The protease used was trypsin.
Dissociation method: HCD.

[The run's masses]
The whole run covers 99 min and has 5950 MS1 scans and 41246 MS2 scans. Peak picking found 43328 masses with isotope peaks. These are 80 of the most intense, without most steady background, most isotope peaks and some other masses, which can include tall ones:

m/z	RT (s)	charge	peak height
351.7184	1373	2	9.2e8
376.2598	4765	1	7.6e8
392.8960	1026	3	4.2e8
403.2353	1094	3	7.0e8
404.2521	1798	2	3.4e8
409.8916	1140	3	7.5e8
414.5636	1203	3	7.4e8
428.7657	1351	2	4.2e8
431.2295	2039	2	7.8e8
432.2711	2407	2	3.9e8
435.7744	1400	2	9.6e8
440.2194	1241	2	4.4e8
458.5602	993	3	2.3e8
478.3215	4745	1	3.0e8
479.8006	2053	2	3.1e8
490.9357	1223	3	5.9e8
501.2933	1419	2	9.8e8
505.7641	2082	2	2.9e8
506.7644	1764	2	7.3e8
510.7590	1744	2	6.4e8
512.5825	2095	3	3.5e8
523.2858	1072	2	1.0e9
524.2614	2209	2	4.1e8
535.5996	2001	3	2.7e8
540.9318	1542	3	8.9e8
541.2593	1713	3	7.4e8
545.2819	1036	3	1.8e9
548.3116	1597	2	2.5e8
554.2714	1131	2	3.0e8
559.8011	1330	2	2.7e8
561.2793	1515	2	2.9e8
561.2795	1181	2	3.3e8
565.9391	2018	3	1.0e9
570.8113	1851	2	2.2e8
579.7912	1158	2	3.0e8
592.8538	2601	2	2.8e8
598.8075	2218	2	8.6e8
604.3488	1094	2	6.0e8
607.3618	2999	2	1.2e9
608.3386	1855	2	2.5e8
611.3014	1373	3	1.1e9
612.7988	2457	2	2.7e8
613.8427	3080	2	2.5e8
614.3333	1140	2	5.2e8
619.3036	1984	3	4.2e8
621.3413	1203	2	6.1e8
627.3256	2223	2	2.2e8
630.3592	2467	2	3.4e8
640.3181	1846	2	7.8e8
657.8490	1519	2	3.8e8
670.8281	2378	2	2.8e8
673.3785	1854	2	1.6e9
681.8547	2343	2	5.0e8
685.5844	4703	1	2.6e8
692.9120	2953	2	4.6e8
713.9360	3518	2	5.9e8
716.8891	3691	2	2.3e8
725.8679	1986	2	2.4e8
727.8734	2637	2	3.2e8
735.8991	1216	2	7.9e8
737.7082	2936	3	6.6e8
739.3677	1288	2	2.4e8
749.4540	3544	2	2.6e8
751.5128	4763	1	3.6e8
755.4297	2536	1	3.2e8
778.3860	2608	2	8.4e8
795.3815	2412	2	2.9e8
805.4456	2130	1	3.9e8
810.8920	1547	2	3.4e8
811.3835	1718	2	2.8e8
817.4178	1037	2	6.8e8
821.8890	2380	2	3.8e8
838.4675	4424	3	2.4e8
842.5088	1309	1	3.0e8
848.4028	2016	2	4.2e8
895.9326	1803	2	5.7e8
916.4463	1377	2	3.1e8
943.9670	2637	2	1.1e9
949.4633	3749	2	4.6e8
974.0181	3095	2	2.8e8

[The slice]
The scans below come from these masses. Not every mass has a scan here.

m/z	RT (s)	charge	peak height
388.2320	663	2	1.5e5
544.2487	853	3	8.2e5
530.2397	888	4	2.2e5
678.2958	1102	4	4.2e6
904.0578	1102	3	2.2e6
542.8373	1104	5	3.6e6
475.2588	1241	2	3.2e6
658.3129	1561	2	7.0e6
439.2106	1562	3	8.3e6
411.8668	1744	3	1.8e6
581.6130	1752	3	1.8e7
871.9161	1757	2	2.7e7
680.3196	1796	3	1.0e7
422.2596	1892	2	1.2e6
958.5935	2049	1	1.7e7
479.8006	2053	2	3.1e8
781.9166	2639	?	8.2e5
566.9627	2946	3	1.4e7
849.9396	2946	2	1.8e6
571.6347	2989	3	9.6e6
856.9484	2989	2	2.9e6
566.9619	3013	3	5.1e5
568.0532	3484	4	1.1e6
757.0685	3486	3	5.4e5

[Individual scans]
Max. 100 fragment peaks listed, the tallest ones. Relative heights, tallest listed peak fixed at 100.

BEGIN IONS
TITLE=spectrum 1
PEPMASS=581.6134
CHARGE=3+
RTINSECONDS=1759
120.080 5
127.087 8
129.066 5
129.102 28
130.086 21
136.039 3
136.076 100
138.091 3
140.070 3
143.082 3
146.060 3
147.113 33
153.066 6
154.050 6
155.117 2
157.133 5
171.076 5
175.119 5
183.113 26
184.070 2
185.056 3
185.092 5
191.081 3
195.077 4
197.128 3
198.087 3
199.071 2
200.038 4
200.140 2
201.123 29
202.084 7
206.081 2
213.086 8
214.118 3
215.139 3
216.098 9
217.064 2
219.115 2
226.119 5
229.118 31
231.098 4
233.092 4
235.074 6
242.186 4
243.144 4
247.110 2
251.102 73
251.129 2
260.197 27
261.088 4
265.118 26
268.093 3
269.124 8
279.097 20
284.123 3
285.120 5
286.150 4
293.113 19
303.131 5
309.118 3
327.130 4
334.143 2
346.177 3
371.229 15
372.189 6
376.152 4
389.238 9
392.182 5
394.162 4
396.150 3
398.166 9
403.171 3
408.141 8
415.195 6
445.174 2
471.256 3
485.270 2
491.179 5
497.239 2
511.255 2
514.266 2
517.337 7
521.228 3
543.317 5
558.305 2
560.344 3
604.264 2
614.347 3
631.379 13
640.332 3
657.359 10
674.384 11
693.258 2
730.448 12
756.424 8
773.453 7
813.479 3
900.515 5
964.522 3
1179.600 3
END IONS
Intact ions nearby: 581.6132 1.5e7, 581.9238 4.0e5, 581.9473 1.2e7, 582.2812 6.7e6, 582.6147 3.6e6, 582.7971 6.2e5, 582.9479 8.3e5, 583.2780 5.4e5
Labelled peaks: 147.113 = y1+ +K, 260.197 = y2+ +I, 389.238 = y3+ +E, 560.344 = y4+ +K[Carbamyl], 674.384 = y5+ +N, 773.453 = y6+ +V, 229.118 = b2+ +ID, 392.182 = b3+ +Y, 521.228 = b4+ +E, 129.102 = y1-H2O+, 130.086 = y1-NH3+, 242.186 = y2-H2O+, 371.229 = y3-H2O+, 543.317 = y4-NH3+, 657.359 = y5-NH3+, 756.424 = y6-NH3+, 604.264 = b5-H2O+, 201.123 = a2+, 285.120 = int. TNS-H2O, 303.131 = int. TNS, 334.143 = int. SM[Oxidation]V, 376.152 = int. YET-H2O, 394.162 = int. YET, 408.141 = int. DYE, 415.195 = int. NK[Carbamyl]E, 514.266 = int. VNK[Carbamyl]E, 136.076 = imm(Y)
Best candidate: IDYETNSM[Oxidation]VNK[Carbamyl]EIK (good)

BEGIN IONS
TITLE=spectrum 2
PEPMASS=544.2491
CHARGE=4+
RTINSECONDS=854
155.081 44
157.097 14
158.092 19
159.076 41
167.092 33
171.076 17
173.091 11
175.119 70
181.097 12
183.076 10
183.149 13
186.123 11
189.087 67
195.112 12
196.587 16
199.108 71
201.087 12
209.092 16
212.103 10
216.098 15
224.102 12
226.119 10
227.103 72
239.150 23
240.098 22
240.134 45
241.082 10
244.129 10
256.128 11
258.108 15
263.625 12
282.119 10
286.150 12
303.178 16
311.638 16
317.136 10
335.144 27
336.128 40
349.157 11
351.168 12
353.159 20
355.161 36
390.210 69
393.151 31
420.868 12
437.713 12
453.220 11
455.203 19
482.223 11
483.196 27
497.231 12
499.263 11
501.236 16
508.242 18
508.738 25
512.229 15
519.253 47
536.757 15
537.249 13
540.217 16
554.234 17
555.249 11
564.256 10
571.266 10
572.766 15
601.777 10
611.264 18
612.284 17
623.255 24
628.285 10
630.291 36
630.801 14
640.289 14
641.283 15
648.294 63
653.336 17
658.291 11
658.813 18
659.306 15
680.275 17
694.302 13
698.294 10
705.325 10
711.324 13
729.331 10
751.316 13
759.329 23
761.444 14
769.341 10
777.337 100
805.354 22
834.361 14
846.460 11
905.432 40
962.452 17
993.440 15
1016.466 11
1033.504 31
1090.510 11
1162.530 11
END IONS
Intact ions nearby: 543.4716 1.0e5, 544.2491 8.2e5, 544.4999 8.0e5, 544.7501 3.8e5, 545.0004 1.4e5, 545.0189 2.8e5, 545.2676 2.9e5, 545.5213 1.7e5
Labelled peaks: no ion series assigned
Best candidate: none found

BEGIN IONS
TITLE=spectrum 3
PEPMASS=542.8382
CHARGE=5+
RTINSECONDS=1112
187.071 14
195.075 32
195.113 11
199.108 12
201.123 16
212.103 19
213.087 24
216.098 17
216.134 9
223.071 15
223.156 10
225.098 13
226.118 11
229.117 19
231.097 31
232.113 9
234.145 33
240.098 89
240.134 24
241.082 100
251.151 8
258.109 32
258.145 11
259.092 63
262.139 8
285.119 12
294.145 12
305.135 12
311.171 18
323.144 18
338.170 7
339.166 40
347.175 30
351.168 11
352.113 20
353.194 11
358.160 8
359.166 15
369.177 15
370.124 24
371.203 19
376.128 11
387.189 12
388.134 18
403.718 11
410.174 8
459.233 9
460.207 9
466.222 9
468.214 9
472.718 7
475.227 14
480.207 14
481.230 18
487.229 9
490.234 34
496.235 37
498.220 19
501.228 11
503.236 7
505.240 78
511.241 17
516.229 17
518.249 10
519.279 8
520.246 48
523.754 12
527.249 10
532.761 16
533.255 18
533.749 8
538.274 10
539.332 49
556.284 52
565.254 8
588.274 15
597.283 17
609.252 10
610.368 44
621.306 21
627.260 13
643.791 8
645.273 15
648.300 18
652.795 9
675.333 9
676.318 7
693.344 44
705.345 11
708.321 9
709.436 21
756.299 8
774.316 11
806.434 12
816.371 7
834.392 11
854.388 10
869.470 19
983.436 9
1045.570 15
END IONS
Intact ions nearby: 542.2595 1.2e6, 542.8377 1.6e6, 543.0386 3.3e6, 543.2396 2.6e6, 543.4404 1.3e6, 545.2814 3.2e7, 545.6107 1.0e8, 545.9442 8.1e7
Labelled peaks: 234.145 = y2+ +SK, 371.203 = y3+ +H, 556.284 = y5+ +GQ, 693.344 = y6+ +H, 347.175 = y6++, 806.434 = y7+ +I, 403.718 = y7++, 532.761 = y9++ +EE, 597.283 = y10++ +E, 258.109 = b2+ +EQ, 501.228 = b8++, 216.134 = y2-H2O+, 353.194 = y3-H2O+, 538.274 = y5-H2O+, 675.333 = y6-H2O+, 676.318 = y6-NH3+, 338.170 = y6-H2O++, 459.233 = y8-H2O++, 523.754 = y9-H2O++, 588.274 = y10-H2O++, 652.795 = y11-H2O++, 240.098 = b2-H2O+, 241.082 = b2-NH3+, 339.166 = b3-H2O+, 468.214 = b4-H2O+, 854.388 = b7-H2O+, 983.436 = b8-H2O+, 323.144 = int. HGQ, 358.160 = int. VEE, 369.177 = int. EEK-H2O, 370.124 = int. EEE-H2O, 387.189 = int. EEK, 388.134 = int. EEE, 460.207 = int. HGQH, 516.229 = int. EEKE
Best candidate: EQVEEKEEEEEEEEEIHGQHSK (good)

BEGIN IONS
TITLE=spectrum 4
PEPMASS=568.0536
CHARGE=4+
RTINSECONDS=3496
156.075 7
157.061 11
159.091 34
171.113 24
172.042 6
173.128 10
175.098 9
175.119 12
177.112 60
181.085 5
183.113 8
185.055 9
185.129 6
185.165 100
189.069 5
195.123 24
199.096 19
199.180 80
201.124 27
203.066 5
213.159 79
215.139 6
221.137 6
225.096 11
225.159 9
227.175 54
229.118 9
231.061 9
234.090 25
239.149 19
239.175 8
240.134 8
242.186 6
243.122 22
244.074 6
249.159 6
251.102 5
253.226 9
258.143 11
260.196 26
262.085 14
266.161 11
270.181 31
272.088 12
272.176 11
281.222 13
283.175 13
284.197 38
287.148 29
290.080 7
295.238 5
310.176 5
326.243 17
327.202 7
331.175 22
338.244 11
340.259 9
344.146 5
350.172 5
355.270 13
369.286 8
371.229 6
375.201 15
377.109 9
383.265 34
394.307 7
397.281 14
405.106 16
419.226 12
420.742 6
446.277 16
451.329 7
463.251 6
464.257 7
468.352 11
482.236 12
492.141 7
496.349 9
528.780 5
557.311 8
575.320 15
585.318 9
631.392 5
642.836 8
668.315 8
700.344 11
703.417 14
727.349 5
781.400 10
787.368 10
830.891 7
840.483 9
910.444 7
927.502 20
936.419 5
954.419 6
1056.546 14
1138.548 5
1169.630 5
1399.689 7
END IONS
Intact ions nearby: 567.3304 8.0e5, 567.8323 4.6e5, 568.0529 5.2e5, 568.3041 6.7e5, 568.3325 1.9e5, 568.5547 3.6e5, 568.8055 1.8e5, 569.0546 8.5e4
Labelled peaks: 260.196 = y2+ +IK, 446.277 = y3+ +W, 575.320 = y4+ +E, 703.417 = y5+ +K, 840.483 = y6+ +H, 420.742 = y6++, 927.502 = y7+ +S, 464.257 = y7++, 1056.546 = y8+ +E, 528.780 = y8++, 1169.630 = y9+ +L, 585.318 = y9++, 642.836 = y10++ +D, 1399.689 = y11+ +D, 700.344 = y11++, 787.368 = y12++ +C[Propionamide], 830.891 = y13++ +S, 213.159 = b2+ +VL, 326.243 = b3+ +L, 496.349 = b5+ +LG, 242.186 = y2-H2O+, 557.311 = y4-H2O+, 185.165 = a2+, 468.352 = a5+, 240.134 = int. GLS-H2O, 258.143 = int. GLS, 284.197 = int. LLG, 340.259 = int. LLL, 344.146 = int. DDL, 371.229 = int. LGLS, 397.281 = int. LLLG, 405.106 = int. C[Propionamide]DD, 482.236 = int. ESHK, 492.141 = int. SC[Propionamide]DD, 159.091 = imm(W)
Best candidate: VLLLGLSC[Propionamide]DDLESHKEWIK (good)

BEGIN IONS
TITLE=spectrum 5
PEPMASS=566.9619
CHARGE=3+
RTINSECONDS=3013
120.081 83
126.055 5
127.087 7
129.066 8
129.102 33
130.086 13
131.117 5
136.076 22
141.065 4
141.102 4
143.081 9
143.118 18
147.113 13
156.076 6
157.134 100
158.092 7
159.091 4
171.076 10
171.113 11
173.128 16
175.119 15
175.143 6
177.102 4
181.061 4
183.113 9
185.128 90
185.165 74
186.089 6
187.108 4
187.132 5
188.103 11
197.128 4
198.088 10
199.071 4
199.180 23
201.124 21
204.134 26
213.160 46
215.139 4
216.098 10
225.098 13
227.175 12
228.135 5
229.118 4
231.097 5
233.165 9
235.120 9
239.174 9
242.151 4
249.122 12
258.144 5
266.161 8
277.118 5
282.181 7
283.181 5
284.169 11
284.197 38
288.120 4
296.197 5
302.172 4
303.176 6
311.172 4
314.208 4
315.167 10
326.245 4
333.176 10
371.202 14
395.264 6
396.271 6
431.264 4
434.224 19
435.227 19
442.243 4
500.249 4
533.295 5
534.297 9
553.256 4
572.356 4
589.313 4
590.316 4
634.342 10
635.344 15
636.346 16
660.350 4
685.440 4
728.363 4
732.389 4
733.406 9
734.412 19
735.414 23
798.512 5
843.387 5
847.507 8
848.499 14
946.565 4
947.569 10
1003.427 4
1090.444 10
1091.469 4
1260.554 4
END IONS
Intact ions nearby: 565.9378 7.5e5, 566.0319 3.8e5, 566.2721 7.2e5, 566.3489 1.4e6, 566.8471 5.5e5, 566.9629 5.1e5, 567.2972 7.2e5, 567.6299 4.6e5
Labelled peaks: 147.113 = y1+ +K, 284.169 = y2+ +H, 371.202 = y3+ +S, 500.249 = y4+ +E, 728.363 = y6+ +DL, 843.387 = y7+ +D, 1003.427 = y8+ +C[Carbamidomethyl], 1090.444 = y9+ +S, 1260.554 = y11+ +GL, 213.160 = b2+ +VL, 326.245 = b3+ +L, 129.102 = y1-H2O+, 130.086 = y1-NH3+, 266.161 = y2-H2O+, 177.102 = y3-H2O++, 185.165 = a2+
Best candidate: VLLLGLSC[Carbamidomethyl]DDLESHK (firm)

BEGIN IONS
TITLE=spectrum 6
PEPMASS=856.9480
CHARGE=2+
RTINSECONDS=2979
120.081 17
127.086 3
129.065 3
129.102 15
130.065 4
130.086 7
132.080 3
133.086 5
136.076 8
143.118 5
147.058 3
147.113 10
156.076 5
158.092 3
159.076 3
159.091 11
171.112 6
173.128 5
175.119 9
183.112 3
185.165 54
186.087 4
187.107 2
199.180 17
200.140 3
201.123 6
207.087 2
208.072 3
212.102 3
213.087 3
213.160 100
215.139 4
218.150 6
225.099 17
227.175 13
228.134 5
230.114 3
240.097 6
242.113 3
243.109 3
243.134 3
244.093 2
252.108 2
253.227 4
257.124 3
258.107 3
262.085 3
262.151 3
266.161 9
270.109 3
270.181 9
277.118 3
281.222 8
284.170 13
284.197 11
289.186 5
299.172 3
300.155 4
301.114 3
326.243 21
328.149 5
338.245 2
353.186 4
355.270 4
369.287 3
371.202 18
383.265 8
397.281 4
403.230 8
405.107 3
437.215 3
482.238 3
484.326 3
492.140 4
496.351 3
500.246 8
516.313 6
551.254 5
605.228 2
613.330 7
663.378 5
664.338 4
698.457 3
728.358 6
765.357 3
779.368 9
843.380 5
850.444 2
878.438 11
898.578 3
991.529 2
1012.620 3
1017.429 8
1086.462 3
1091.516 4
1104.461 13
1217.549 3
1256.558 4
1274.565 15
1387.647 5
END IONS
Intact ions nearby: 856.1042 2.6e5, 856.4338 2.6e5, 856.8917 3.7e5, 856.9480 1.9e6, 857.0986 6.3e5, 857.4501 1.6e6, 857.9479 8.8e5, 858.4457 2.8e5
Compared with scan 5, this peptide measures about 14.02 Da heavier. The peaks in common include that scan's b2+, b3+, y1+, y2+, y3+, y4+, y6+ and y7+. Shifted by that mass: that scan's y8+ to 1017.429, y9+ to 1104.461, y11+ to 1274.565.
Labelled peaks: 147.113 = y1+ +K, 284.170 = y2+ +H, 371.202 = y3+ +S, 500.246 = y4+ +E, 613.330 = y5+ +L, 728.358 = y6+ +D, 843.380 = y7+ +D, 1017.429 = y8+ +C[Propionamide], 1104.461 = y9+ +S, 1217.549 = y10+ +L, 1274.565 = y11+ +G, 1387.647 = y12+ +L, 213.160 = b2+ +VL, 326.243 = b3+ +L, 496.351 = b5+ +LG, 129.102 = y1-H2O+, 130.086 = y1-NH3+, 266.161 = y2-H2O+, 482.238 = y4-H2O+, 1256.558 = y11-H2O+, 185.165 = a2+, 143.118 = int. LG-CO, 171.112 = int. LG, 173.128 = int. LS-CO, 183.112 = int. LS-H2O, 199.180 = int. LL-CO, 201.123 = int. LS, 207.087 = int. SH-H2O, 215.139 = int. LE-CO, 225.099 = int. SH, 227.175 = int. LL, 243.134 = int. LE, 262.085 = int. SC[Propionamide], 284.197 = int. LLG, 397.281 = int. LLLG, 405.107 = int. C[Propionamide]DD, 492.140 = int. SC[Propionamide]DD
Best candidate: VLLLGLSC[Propionamide]DDLESHK (good)

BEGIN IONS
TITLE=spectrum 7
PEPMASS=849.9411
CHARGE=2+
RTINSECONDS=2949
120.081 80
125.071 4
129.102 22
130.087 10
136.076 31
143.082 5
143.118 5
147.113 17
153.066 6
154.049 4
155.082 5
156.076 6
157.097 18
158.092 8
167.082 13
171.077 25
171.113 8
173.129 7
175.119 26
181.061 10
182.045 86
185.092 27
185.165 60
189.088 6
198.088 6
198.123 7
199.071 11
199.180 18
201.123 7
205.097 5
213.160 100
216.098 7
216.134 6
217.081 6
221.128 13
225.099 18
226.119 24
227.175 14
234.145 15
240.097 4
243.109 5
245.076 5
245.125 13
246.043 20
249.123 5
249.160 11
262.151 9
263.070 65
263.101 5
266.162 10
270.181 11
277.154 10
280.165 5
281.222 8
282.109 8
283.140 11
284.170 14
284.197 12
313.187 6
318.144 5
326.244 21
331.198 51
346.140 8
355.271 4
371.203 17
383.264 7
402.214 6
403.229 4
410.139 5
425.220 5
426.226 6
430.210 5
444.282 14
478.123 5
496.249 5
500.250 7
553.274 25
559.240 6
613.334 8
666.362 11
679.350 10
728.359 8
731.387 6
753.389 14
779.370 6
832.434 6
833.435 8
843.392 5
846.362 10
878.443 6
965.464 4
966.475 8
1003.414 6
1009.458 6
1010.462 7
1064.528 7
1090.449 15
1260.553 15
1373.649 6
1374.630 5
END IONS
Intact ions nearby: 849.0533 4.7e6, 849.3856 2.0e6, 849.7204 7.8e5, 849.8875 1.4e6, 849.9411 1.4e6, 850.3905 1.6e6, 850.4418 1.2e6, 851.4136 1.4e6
The same neutral mass as scan 5, at another charge. Recurring here: scan 5's y2+, y3+, y4+, y6+, y7+, y8+, y9+ and y11+.
Labelled peaks: 147.113 = y1+ +K, 284.170 = y2+ +H, 371.203 = y3+ +S, 500.250 = y4+ +E, 613.334 = y5+ +L, 728.359 = y6+ +D, 843.392 = y7+ +D, 1003.414 = y8+ +C[Carbamidomethyl], 1090.449 = y9+ +S, 1260.553 = y11+ +GL, 1373.649 = y12+ +L, 213.160 = b2+ +VL, 326.244 = b3+ +L, 129.102 = y1-H2O+, 130.087 = y1-NH3+, 266.162 = y2-H2O+, 185.165 = a2+, 284.197 = int. LLG, 478.123 = int. SC[Carbamidomethyl]DD
Best candidate: VLLLGLSC[Carbamidomethyl]DDLESHK (firm)
Further peaks fit a co-eluting peptide: DM[Oxidation]FPQGFETADLPSK, charge 2, m/z 849.89; its peaks: 234.145 = y2+, 263.070 = b2+, 331.198 = y3+, 410.139 = b3+, 444.282 = y4+, 1064.528 = y10+

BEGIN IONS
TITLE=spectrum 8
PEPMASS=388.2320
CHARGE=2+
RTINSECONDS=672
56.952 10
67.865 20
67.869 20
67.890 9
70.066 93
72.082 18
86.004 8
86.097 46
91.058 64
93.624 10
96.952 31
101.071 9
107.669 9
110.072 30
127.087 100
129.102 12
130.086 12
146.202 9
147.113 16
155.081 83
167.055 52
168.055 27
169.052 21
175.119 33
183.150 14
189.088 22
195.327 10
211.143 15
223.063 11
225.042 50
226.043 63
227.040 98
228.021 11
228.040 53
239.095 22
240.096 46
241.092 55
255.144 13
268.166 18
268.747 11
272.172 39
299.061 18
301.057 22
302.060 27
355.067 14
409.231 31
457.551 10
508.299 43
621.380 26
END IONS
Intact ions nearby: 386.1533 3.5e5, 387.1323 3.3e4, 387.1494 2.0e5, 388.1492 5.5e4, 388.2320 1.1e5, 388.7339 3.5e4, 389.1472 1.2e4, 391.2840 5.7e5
Labelled peaks: 175.119 = y1+ +R, 272.172 = y2+ +P, 409.231 = y3+ +H, 508.299 = y4+ +V, 621.380 = y5+ +L, 155.081 = b2+ +GP, 268.166 = b3+ +L, 255.144 = y2-NH3+, 127.087 = a2+, 70.066 = imm(P), 72.082 = imm(V), 86.097 = imm(L/I), 110.072 = imm(H)
Best candidate: GPLVHPR (firm)

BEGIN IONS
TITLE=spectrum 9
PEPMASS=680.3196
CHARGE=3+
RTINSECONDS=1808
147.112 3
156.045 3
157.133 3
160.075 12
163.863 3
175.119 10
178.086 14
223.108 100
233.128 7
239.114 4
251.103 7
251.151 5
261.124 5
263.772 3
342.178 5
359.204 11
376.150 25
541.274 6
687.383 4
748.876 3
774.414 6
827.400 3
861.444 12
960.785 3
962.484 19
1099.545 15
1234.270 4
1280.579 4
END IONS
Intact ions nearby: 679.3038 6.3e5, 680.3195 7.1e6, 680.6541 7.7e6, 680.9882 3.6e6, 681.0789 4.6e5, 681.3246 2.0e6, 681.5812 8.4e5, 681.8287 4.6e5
Labelled peaks: 175.119 = y1+ +R, 359.204 = y3+ +PS, 687.383 = y6+ +LSQ, 774.414 = y7+ +S, 861.444 = y8+ +S, 962.484 = y9+ +T, 1099.545 = y10+ +H, 251.103 = b2+ +SY, 342.178 = y3-NH3+, 541.274 = y10-H2O++, 223.108 = a2+, 233.128 = int. PY-CO, 239.114 = int. HT, 251.151 = int. IH, 261.124 = int. PY, 376.150 = int. PYD
Best candidate: SYGGSPYDIHTSSLSQPSR (good)

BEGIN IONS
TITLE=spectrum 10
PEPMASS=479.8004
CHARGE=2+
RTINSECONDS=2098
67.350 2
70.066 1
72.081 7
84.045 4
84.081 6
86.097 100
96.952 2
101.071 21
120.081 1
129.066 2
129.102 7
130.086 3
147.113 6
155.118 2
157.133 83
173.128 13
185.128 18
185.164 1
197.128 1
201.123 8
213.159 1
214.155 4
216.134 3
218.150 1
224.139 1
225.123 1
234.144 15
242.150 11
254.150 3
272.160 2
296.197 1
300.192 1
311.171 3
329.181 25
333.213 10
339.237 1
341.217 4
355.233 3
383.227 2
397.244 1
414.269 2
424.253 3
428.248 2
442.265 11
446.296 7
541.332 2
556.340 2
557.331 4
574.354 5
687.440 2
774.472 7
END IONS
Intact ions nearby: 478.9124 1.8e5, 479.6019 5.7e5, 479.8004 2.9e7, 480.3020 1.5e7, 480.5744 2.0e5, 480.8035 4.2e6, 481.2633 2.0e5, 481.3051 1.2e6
Labelled peaks: 147.113 = y1+ +K, 234.144 = y2+ +S, 333.213 = y3+ +V, 446.296 = y4+ +L, 574.354 = y5+ +Q, 687.440 = y6+ +L, 774.472 = y7+ +S, 185.128 = b2+ +AL, 272.160 = b3+ +S, 129.102 = y1-H2O+, 130.086 = y1-NH3+, 216.134 = y2-H2O+, 556.340 = y5-H2O+, 557.331 = y5-NH3+, 254.150 = b3-H2O+, 157.133 = a2+, 173.128 = int. LS-CO, 185.164 = int. LV-CO, 201.123 = int. LS, 213.159 = int. LV, 214.155 = int. LQ-CO, 242.150 = int. LQ, 300.192 = int. LVS, 311.171 = int. SLQ-H2O, 329.181 = int. SLQ, 341.217 = int. QLV, 355.233 = int. LQL, 428.248 = int. QLVS, 442.265 = int. LSLQ, 72.081 = imm(V), 84.045 = imm(Q-NH3), 84.081 = imm(K-NH3), 86.097 = imm(L/I), 101.071 = imm(Q)
Best candidate: ALSLQLVSK (firm)

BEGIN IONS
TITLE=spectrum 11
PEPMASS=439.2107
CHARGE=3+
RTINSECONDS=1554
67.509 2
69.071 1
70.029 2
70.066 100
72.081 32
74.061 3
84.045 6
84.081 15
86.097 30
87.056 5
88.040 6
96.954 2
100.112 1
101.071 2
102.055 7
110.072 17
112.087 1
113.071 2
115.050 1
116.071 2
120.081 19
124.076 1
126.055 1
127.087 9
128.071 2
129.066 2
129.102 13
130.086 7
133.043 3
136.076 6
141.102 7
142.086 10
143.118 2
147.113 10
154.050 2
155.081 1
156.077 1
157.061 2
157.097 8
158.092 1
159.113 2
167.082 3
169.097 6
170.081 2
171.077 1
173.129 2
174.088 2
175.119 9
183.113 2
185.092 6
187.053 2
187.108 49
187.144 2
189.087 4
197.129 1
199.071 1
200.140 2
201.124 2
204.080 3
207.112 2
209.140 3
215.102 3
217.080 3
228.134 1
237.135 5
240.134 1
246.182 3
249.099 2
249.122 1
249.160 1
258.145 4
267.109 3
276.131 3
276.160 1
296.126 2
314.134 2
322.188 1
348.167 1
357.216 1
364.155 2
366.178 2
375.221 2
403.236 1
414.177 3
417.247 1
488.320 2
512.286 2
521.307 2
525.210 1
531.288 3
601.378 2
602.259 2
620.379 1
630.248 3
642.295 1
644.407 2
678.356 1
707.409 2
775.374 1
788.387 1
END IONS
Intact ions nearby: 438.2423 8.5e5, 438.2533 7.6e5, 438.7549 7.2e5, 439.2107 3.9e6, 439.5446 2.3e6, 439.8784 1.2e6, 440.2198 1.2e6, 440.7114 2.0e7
Labelled peaks: 147.113 = y1+ +K, 74.061 = y1++, 276.160 = y2+ +E, 375.221 = y3+ +V, 512.286 = y4+ +H, 788.387 = y6+ +FE, 215.102 = b2+ +DV, 129.102 = y1-H2O+, 130.086 = y1-NH3+, 258.145 = y2-H2O+, 357.216 = y3-H2O+, 88.040 = a1+, 187.108 = a2+, 157.097 = int. PS-CO, 167.082 = int. PS-H2O, 185.092 = int. PS, 189.087 = int. SE-CO, 197.129 = int. VP, 199.071 = int. SE-H2O, 209.140 = int. HV-CO, 217.080 = int. SE, 237.135 = int. HV, 249.099 = int. EH-H2O, 267.109 = int. EH, 296.126 = int. PSE-H2O, 314.134 = int. PSE, 348.167 = int. EHV-H2O, 366.178 = int. EHV, 414.177 = int. FEH, 70.066 = imm(P), 72.081 = imm(V), 84.045 = imm(E-H2O), 84.081 = imm(K-NH3), 102.055 = imm(E), 110.072 = imm(H), 120.081 = imm(F)
Best candidate: DVPSEFEHVEK (good)

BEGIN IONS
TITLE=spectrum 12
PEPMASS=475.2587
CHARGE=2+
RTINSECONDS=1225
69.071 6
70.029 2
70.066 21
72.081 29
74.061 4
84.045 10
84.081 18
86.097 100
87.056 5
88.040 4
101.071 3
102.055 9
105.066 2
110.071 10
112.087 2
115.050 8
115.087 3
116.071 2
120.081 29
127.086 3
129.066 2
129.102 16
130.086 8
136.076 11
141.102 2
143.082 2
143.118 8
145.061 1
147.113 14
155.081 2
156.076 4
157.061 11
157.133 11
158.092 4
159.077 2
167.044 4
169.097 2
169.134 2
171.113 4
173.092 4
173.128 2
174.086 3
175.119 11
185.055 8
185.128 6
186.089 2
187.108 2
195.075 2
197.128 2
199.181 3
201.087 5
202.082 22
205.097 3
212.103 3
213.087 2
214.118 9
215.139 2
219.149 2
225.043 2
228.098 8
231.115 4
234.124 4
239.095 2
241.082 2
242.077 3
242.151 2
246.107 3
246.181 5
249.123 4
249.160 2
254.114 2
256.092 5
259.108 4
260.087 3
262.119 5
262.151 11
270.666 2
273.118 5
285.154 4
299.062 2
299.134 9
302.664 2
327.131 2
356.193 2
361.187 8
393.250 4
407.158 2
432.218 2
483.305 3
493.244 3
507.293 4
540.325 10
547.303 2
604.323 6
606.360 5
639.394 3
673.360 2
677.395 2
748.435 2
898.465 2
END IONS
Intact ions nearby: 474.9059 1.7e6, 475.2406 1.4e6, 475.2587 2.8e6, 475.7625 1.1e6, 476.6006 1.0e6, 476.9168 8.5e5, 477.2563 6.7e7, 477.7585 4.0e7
Labelled peaks: 147.113 = y1+ +K, 246.181 = y2+ +V, 393.250 = y3+ +F, 507.293 = y4+ +N, 606.360 = y5+ +V, 677.395 = y6+ +A, 748.435 = y7+ +A, 202.082 = b2+ +SN, 273.118 = b3+ +A, 129.102 = y1-H2O+, 130.086 = y1-NH3+, 185.055 = b2-NH3+, 256.092 = b3-NH3+, 327.131 = b4-NH3+, 174.086 = a2+, 242.151 = int. AAV, 285.154 = int. AVN, 356.193 = int. NAAV, 361.187 = int. VNF, 72.081 = imm(V), 84.081 = imm(K-NH3), 87.056 = imm(N), 120.081 = imm(F)
Best candidate: SNAAVNFVK (firm)

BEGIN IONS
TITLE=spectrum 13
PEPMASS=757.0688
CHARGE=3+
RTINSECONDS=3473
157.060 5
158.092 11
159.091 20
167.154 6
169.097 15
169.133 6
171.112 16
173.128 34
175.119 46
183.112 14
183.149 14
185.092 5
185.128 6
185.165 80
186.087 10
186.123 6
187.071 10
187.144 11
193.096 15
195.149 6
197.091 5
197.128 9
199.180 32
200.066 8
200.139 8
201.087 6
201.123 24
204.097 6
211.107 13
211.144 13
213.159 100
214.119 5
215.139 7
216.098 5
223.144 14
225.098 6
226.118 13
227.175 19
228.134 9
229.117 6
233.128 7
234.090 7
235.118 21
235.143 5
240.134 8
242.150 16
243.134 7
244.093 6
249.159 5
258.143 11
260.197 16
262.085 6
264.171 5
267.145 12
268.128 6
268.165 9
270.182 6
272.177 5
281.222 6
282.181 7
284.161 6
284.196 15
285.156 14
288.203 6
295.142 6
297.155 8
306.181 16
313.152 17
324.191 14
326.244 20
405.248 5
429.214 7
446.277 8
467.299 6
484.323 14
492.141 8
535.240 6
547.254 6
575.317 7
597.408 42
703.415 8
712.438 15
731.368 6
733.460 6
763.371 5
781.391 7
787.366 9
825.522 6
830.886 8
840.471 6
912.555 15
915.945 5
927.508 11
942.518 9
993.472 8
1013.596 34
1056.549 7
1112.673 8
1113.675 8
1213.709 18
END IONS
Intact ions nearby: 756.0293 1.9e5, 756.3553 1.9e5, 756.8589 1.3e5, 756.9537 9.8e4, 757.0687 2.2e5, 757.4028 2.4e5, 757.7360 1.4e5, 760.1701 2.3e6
Same neutral mass as scan 4, in a different charge state and at about the same time. The peaks in common include that scan's y3+, y4+, y5+, y6+, y7+, y8+, y12++ and y13++.
Labelled peaks: 260.197 = y2+ +IK, 446.277 = y3+ +W, 575.317 = y4+ +E, 703.415 = y5+ +K, 840.471 = y6+ +H, 927.508 = y7+ +S, 1056.549 = y8+ +E, 787.366 = y12++, 830.886 = y13++ +S, 915.945 = y15++ +GL, 213.159 = b2+ +VL, 326.244 = b3+ +L, 195.149 = b2-H2O+, 185.165 = a2+, 240.134 = int. GLS-H2O, 258.143 = int. GLS, 284.196 = int. LLG, 429.214 = int. EWI, 492.141 = int. SC[Propionamide]DD, 159.091 = imm(W)
Best candidate: VLLLGLSC[Propionamide]DDLESHKEWIK (fair)

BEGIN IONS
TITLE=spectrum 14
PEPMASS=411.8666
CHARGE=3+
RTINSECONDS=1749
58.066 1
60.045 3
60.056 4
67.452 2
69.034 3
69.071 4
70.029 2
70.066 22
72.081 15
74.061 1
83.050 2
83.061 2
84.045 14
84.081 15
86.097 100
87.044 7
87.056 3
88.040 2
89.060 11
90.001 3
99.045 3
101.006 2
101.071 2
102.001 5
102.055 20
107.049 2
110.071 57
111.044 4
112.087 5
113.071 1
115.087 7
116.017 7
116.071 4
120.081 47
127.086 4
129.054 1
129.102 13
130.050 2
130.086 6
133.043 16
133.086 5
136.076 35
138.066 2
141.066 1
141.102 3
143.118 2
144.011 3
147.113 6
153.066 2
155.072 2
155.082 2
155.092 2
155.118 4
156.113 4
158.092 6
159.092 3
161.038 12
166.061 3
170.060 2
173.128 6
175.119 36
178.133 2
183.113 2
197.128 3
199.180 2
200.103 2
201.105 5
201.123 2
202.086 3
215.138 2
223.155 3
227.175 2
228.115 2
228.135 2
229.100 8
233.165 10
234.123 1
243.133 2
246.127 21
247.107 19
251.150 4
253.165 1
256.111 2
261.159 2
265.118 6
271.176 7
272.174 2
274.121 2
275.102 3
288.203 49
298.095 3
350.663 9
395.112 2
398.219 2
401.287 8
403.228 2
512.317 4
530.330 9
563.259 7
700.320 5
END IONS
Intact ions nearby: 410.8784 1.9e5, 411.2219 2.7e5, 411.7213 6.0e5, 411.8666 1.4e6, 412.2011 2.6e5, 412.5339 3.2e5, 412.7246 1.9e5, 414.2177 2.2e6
Labelled peaks: 175.119 = y1+ +R, 288.203 = y2+ +I, 403.228 = y3+ +D, 563.259 = y4+ +C[Carbamidomethyl], 700.320 = y5+ +H, 350.663 = y5++, 274.121 = b2+ +C[Carbamidomethyl]I, 158.092 = y1-NH3+, 271.176 = y2-NH3+, 256.111 = b2-H2O+, 133.043 = a1+, 246.127 = a2+, 223.155 = int. IH-CO, 233.165 = int. IF-CO, 251.150 = int. IH, 261.159 = int. IF, 298.095 = int. HC[Carbamidomethyl], 398.219 = int. FIH, 86.097 = imm(L/I), 88.040 = imm(D), 110.071 = imm(H), 112.087 = imm(R-NH3), 120.081 = imm(F)
Best candidate: C[Carbamidomethyl]IFIHC[Carbamidomethyl]DIR (firm)

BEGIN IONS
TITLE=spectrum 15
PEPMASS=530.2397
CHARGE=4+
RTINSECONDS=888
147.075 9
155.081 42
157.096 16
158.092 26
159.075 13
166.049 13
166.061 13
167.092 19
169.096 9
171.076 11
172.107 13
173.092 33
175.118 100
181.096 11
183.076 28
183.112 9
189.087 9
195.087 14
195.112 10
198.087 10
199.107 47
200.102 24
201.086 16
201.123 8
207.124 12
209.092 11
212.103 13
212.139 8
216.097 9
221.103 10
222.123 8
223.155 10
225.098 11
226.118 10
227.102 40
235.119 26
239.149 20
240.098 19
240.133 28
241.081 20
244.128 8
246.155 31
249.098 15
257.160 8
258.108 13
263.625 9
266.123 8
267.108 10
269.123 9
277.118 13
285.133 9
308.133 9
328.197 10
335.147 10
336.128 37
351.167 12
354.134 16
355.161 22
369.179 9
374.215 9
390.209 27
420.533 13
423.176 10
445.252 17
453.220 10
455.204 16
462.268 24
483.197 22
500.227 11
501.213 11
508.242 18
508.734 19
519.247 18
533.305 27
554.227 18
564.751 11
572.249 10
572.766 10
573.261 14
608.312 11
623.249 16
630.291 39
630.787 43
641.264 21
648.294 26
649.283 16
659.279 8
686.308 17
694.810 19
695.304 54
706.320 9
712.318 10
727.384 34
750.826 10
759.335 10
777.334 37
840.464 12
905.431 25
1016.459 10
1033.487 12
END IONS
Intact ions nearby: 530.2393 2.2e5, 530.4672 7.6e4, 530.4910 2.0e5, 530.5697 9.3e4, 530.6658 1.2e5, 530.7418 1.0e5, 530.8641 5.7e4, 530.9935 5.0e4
Labelled peaks: 175.118 = y1+ +R, 390.209 = y3+ +SQ, 519.247 = y4+ +E, 648.294 = y5+ +E, 777.334 = y6+ +E, 905.431 = y7+ +K, 453.220 = y7++, 1033.487 = y8+ +Q, 630.291 = y10++ +PE, 420.533 = y10+++, 694.810 = y11++ +E, 501.213 = b4+, 572.249 = b5+ +A, 659.279 = b6+ +S, 158.092 = y1-NH3+, 759.335 = y6-H2O+, 1016.459 = y8-NH3+, 508.242 = y8-H2O++, 508.734 = y8-NH3++, 572.766 = y9-H2O++, 573.261 = y9-NH3++, 686.308 = y11-NH3++, 336.128 = b3-H2O+, 483.197 = b4-H2O+, 554.227 = b5-H2O+, 641.264 = b6-H2O+, 189.087 = a2+, 355.161 = int. PEQ, 630.787 = y10++ M+1
Best candidate: Q[Deamidated]SHFASAEPEQKEEESQR (good)

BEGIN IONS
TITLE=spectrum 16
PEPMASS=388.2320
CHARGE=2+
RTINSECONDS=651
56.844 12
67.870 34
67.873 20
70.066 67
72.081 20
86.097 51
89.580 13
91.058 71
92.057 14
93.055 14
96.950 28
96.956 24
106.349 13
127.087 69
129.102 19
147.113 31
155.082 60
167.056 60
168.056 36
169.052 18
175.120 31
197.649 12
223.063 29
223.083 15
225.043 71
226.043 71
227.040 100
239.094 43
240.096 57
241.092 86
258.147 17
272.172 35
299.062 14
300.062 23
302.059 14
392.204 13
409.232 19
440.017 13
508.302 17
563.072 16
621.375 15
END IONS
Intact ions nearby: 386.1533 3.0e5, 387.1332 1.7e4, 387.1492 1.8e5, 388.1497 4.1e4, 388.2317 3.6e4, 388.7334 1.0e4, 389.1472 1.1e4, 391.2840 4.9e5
Same precursor as scan 8 and at about the same time. Shared peaks include scan 8's b2+, y1+, y2+, y3+ and y4+.
Labelled peaks: 175.120 = y1+ +R, 272.172 = y2+ +P, 409.232 = y3+ +H, 508.302 = y4+ +V, 155.082 = b2+ +GP, 392.204 = y3-NH3+, 127.087 = a2+, 70.066 = imm(P), 72.081 = imm(V), 86.097 = imm(L/I)
Best candidate: GPLVHPR (firm)

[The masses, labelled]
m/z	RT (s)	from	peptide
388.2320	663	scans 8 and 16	GPLVHPR
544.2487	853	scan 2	unknown
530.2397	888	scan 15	Q[Deamidated]SHFASAEPEQKEEESQR
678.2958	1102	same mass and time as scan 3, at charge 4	EQVEEKEEEEEEEEEIHGQHSK
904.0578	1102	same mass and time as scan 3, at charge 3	EQVEEKEEEEEEEEEIHGQHSK
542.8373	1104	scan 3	EQVEEKEEEEEEEEEIHGQHSK
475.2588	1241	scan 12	SNAAVNFVK
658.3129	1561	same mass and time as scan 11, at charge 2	DVPSEFEHVEK
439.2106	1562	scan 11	DVPSEFEHVEK
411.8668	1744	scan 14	C[Carbamidomethyl]IFIHC[Carbamidomethyl]DIR
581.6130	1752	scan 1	IDYETNSM[Oxidation]VNK[Carbamyl]EIK
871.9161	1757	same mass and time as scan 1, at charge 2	IDYETNSM[Oxidation]VNK[Carbamyl]EIK
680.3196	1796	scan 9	SYGGSPYDIHTSSLSQPSR
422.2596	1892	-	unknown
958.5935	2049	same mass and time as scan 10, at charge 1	ALSLQLVSK
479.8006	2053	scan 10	ALSLQLVSK
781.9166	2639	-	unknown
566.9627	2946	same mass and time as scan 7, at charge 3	VLLLGLSC[Carbamidomethyl]DDLESHK
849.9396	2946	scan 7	VLLLGLSC[Carbamidomethyl]DDLESHK
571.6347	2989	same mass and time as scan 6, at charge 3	VLLLGLSC[Propionamide]DDLESHK
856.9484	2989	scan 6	VLLLGLSC[Propionamide]DDLESHK
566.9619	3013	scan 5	VLLLGLSC[Carbamidomethyl]DDLESHK
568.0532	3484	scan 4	VLLLGLSC[Propionamide]DDLESHKEWIK
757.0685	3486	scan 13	VLLLGLSC[Propionamide]DDLESHKEWIK (uncertain)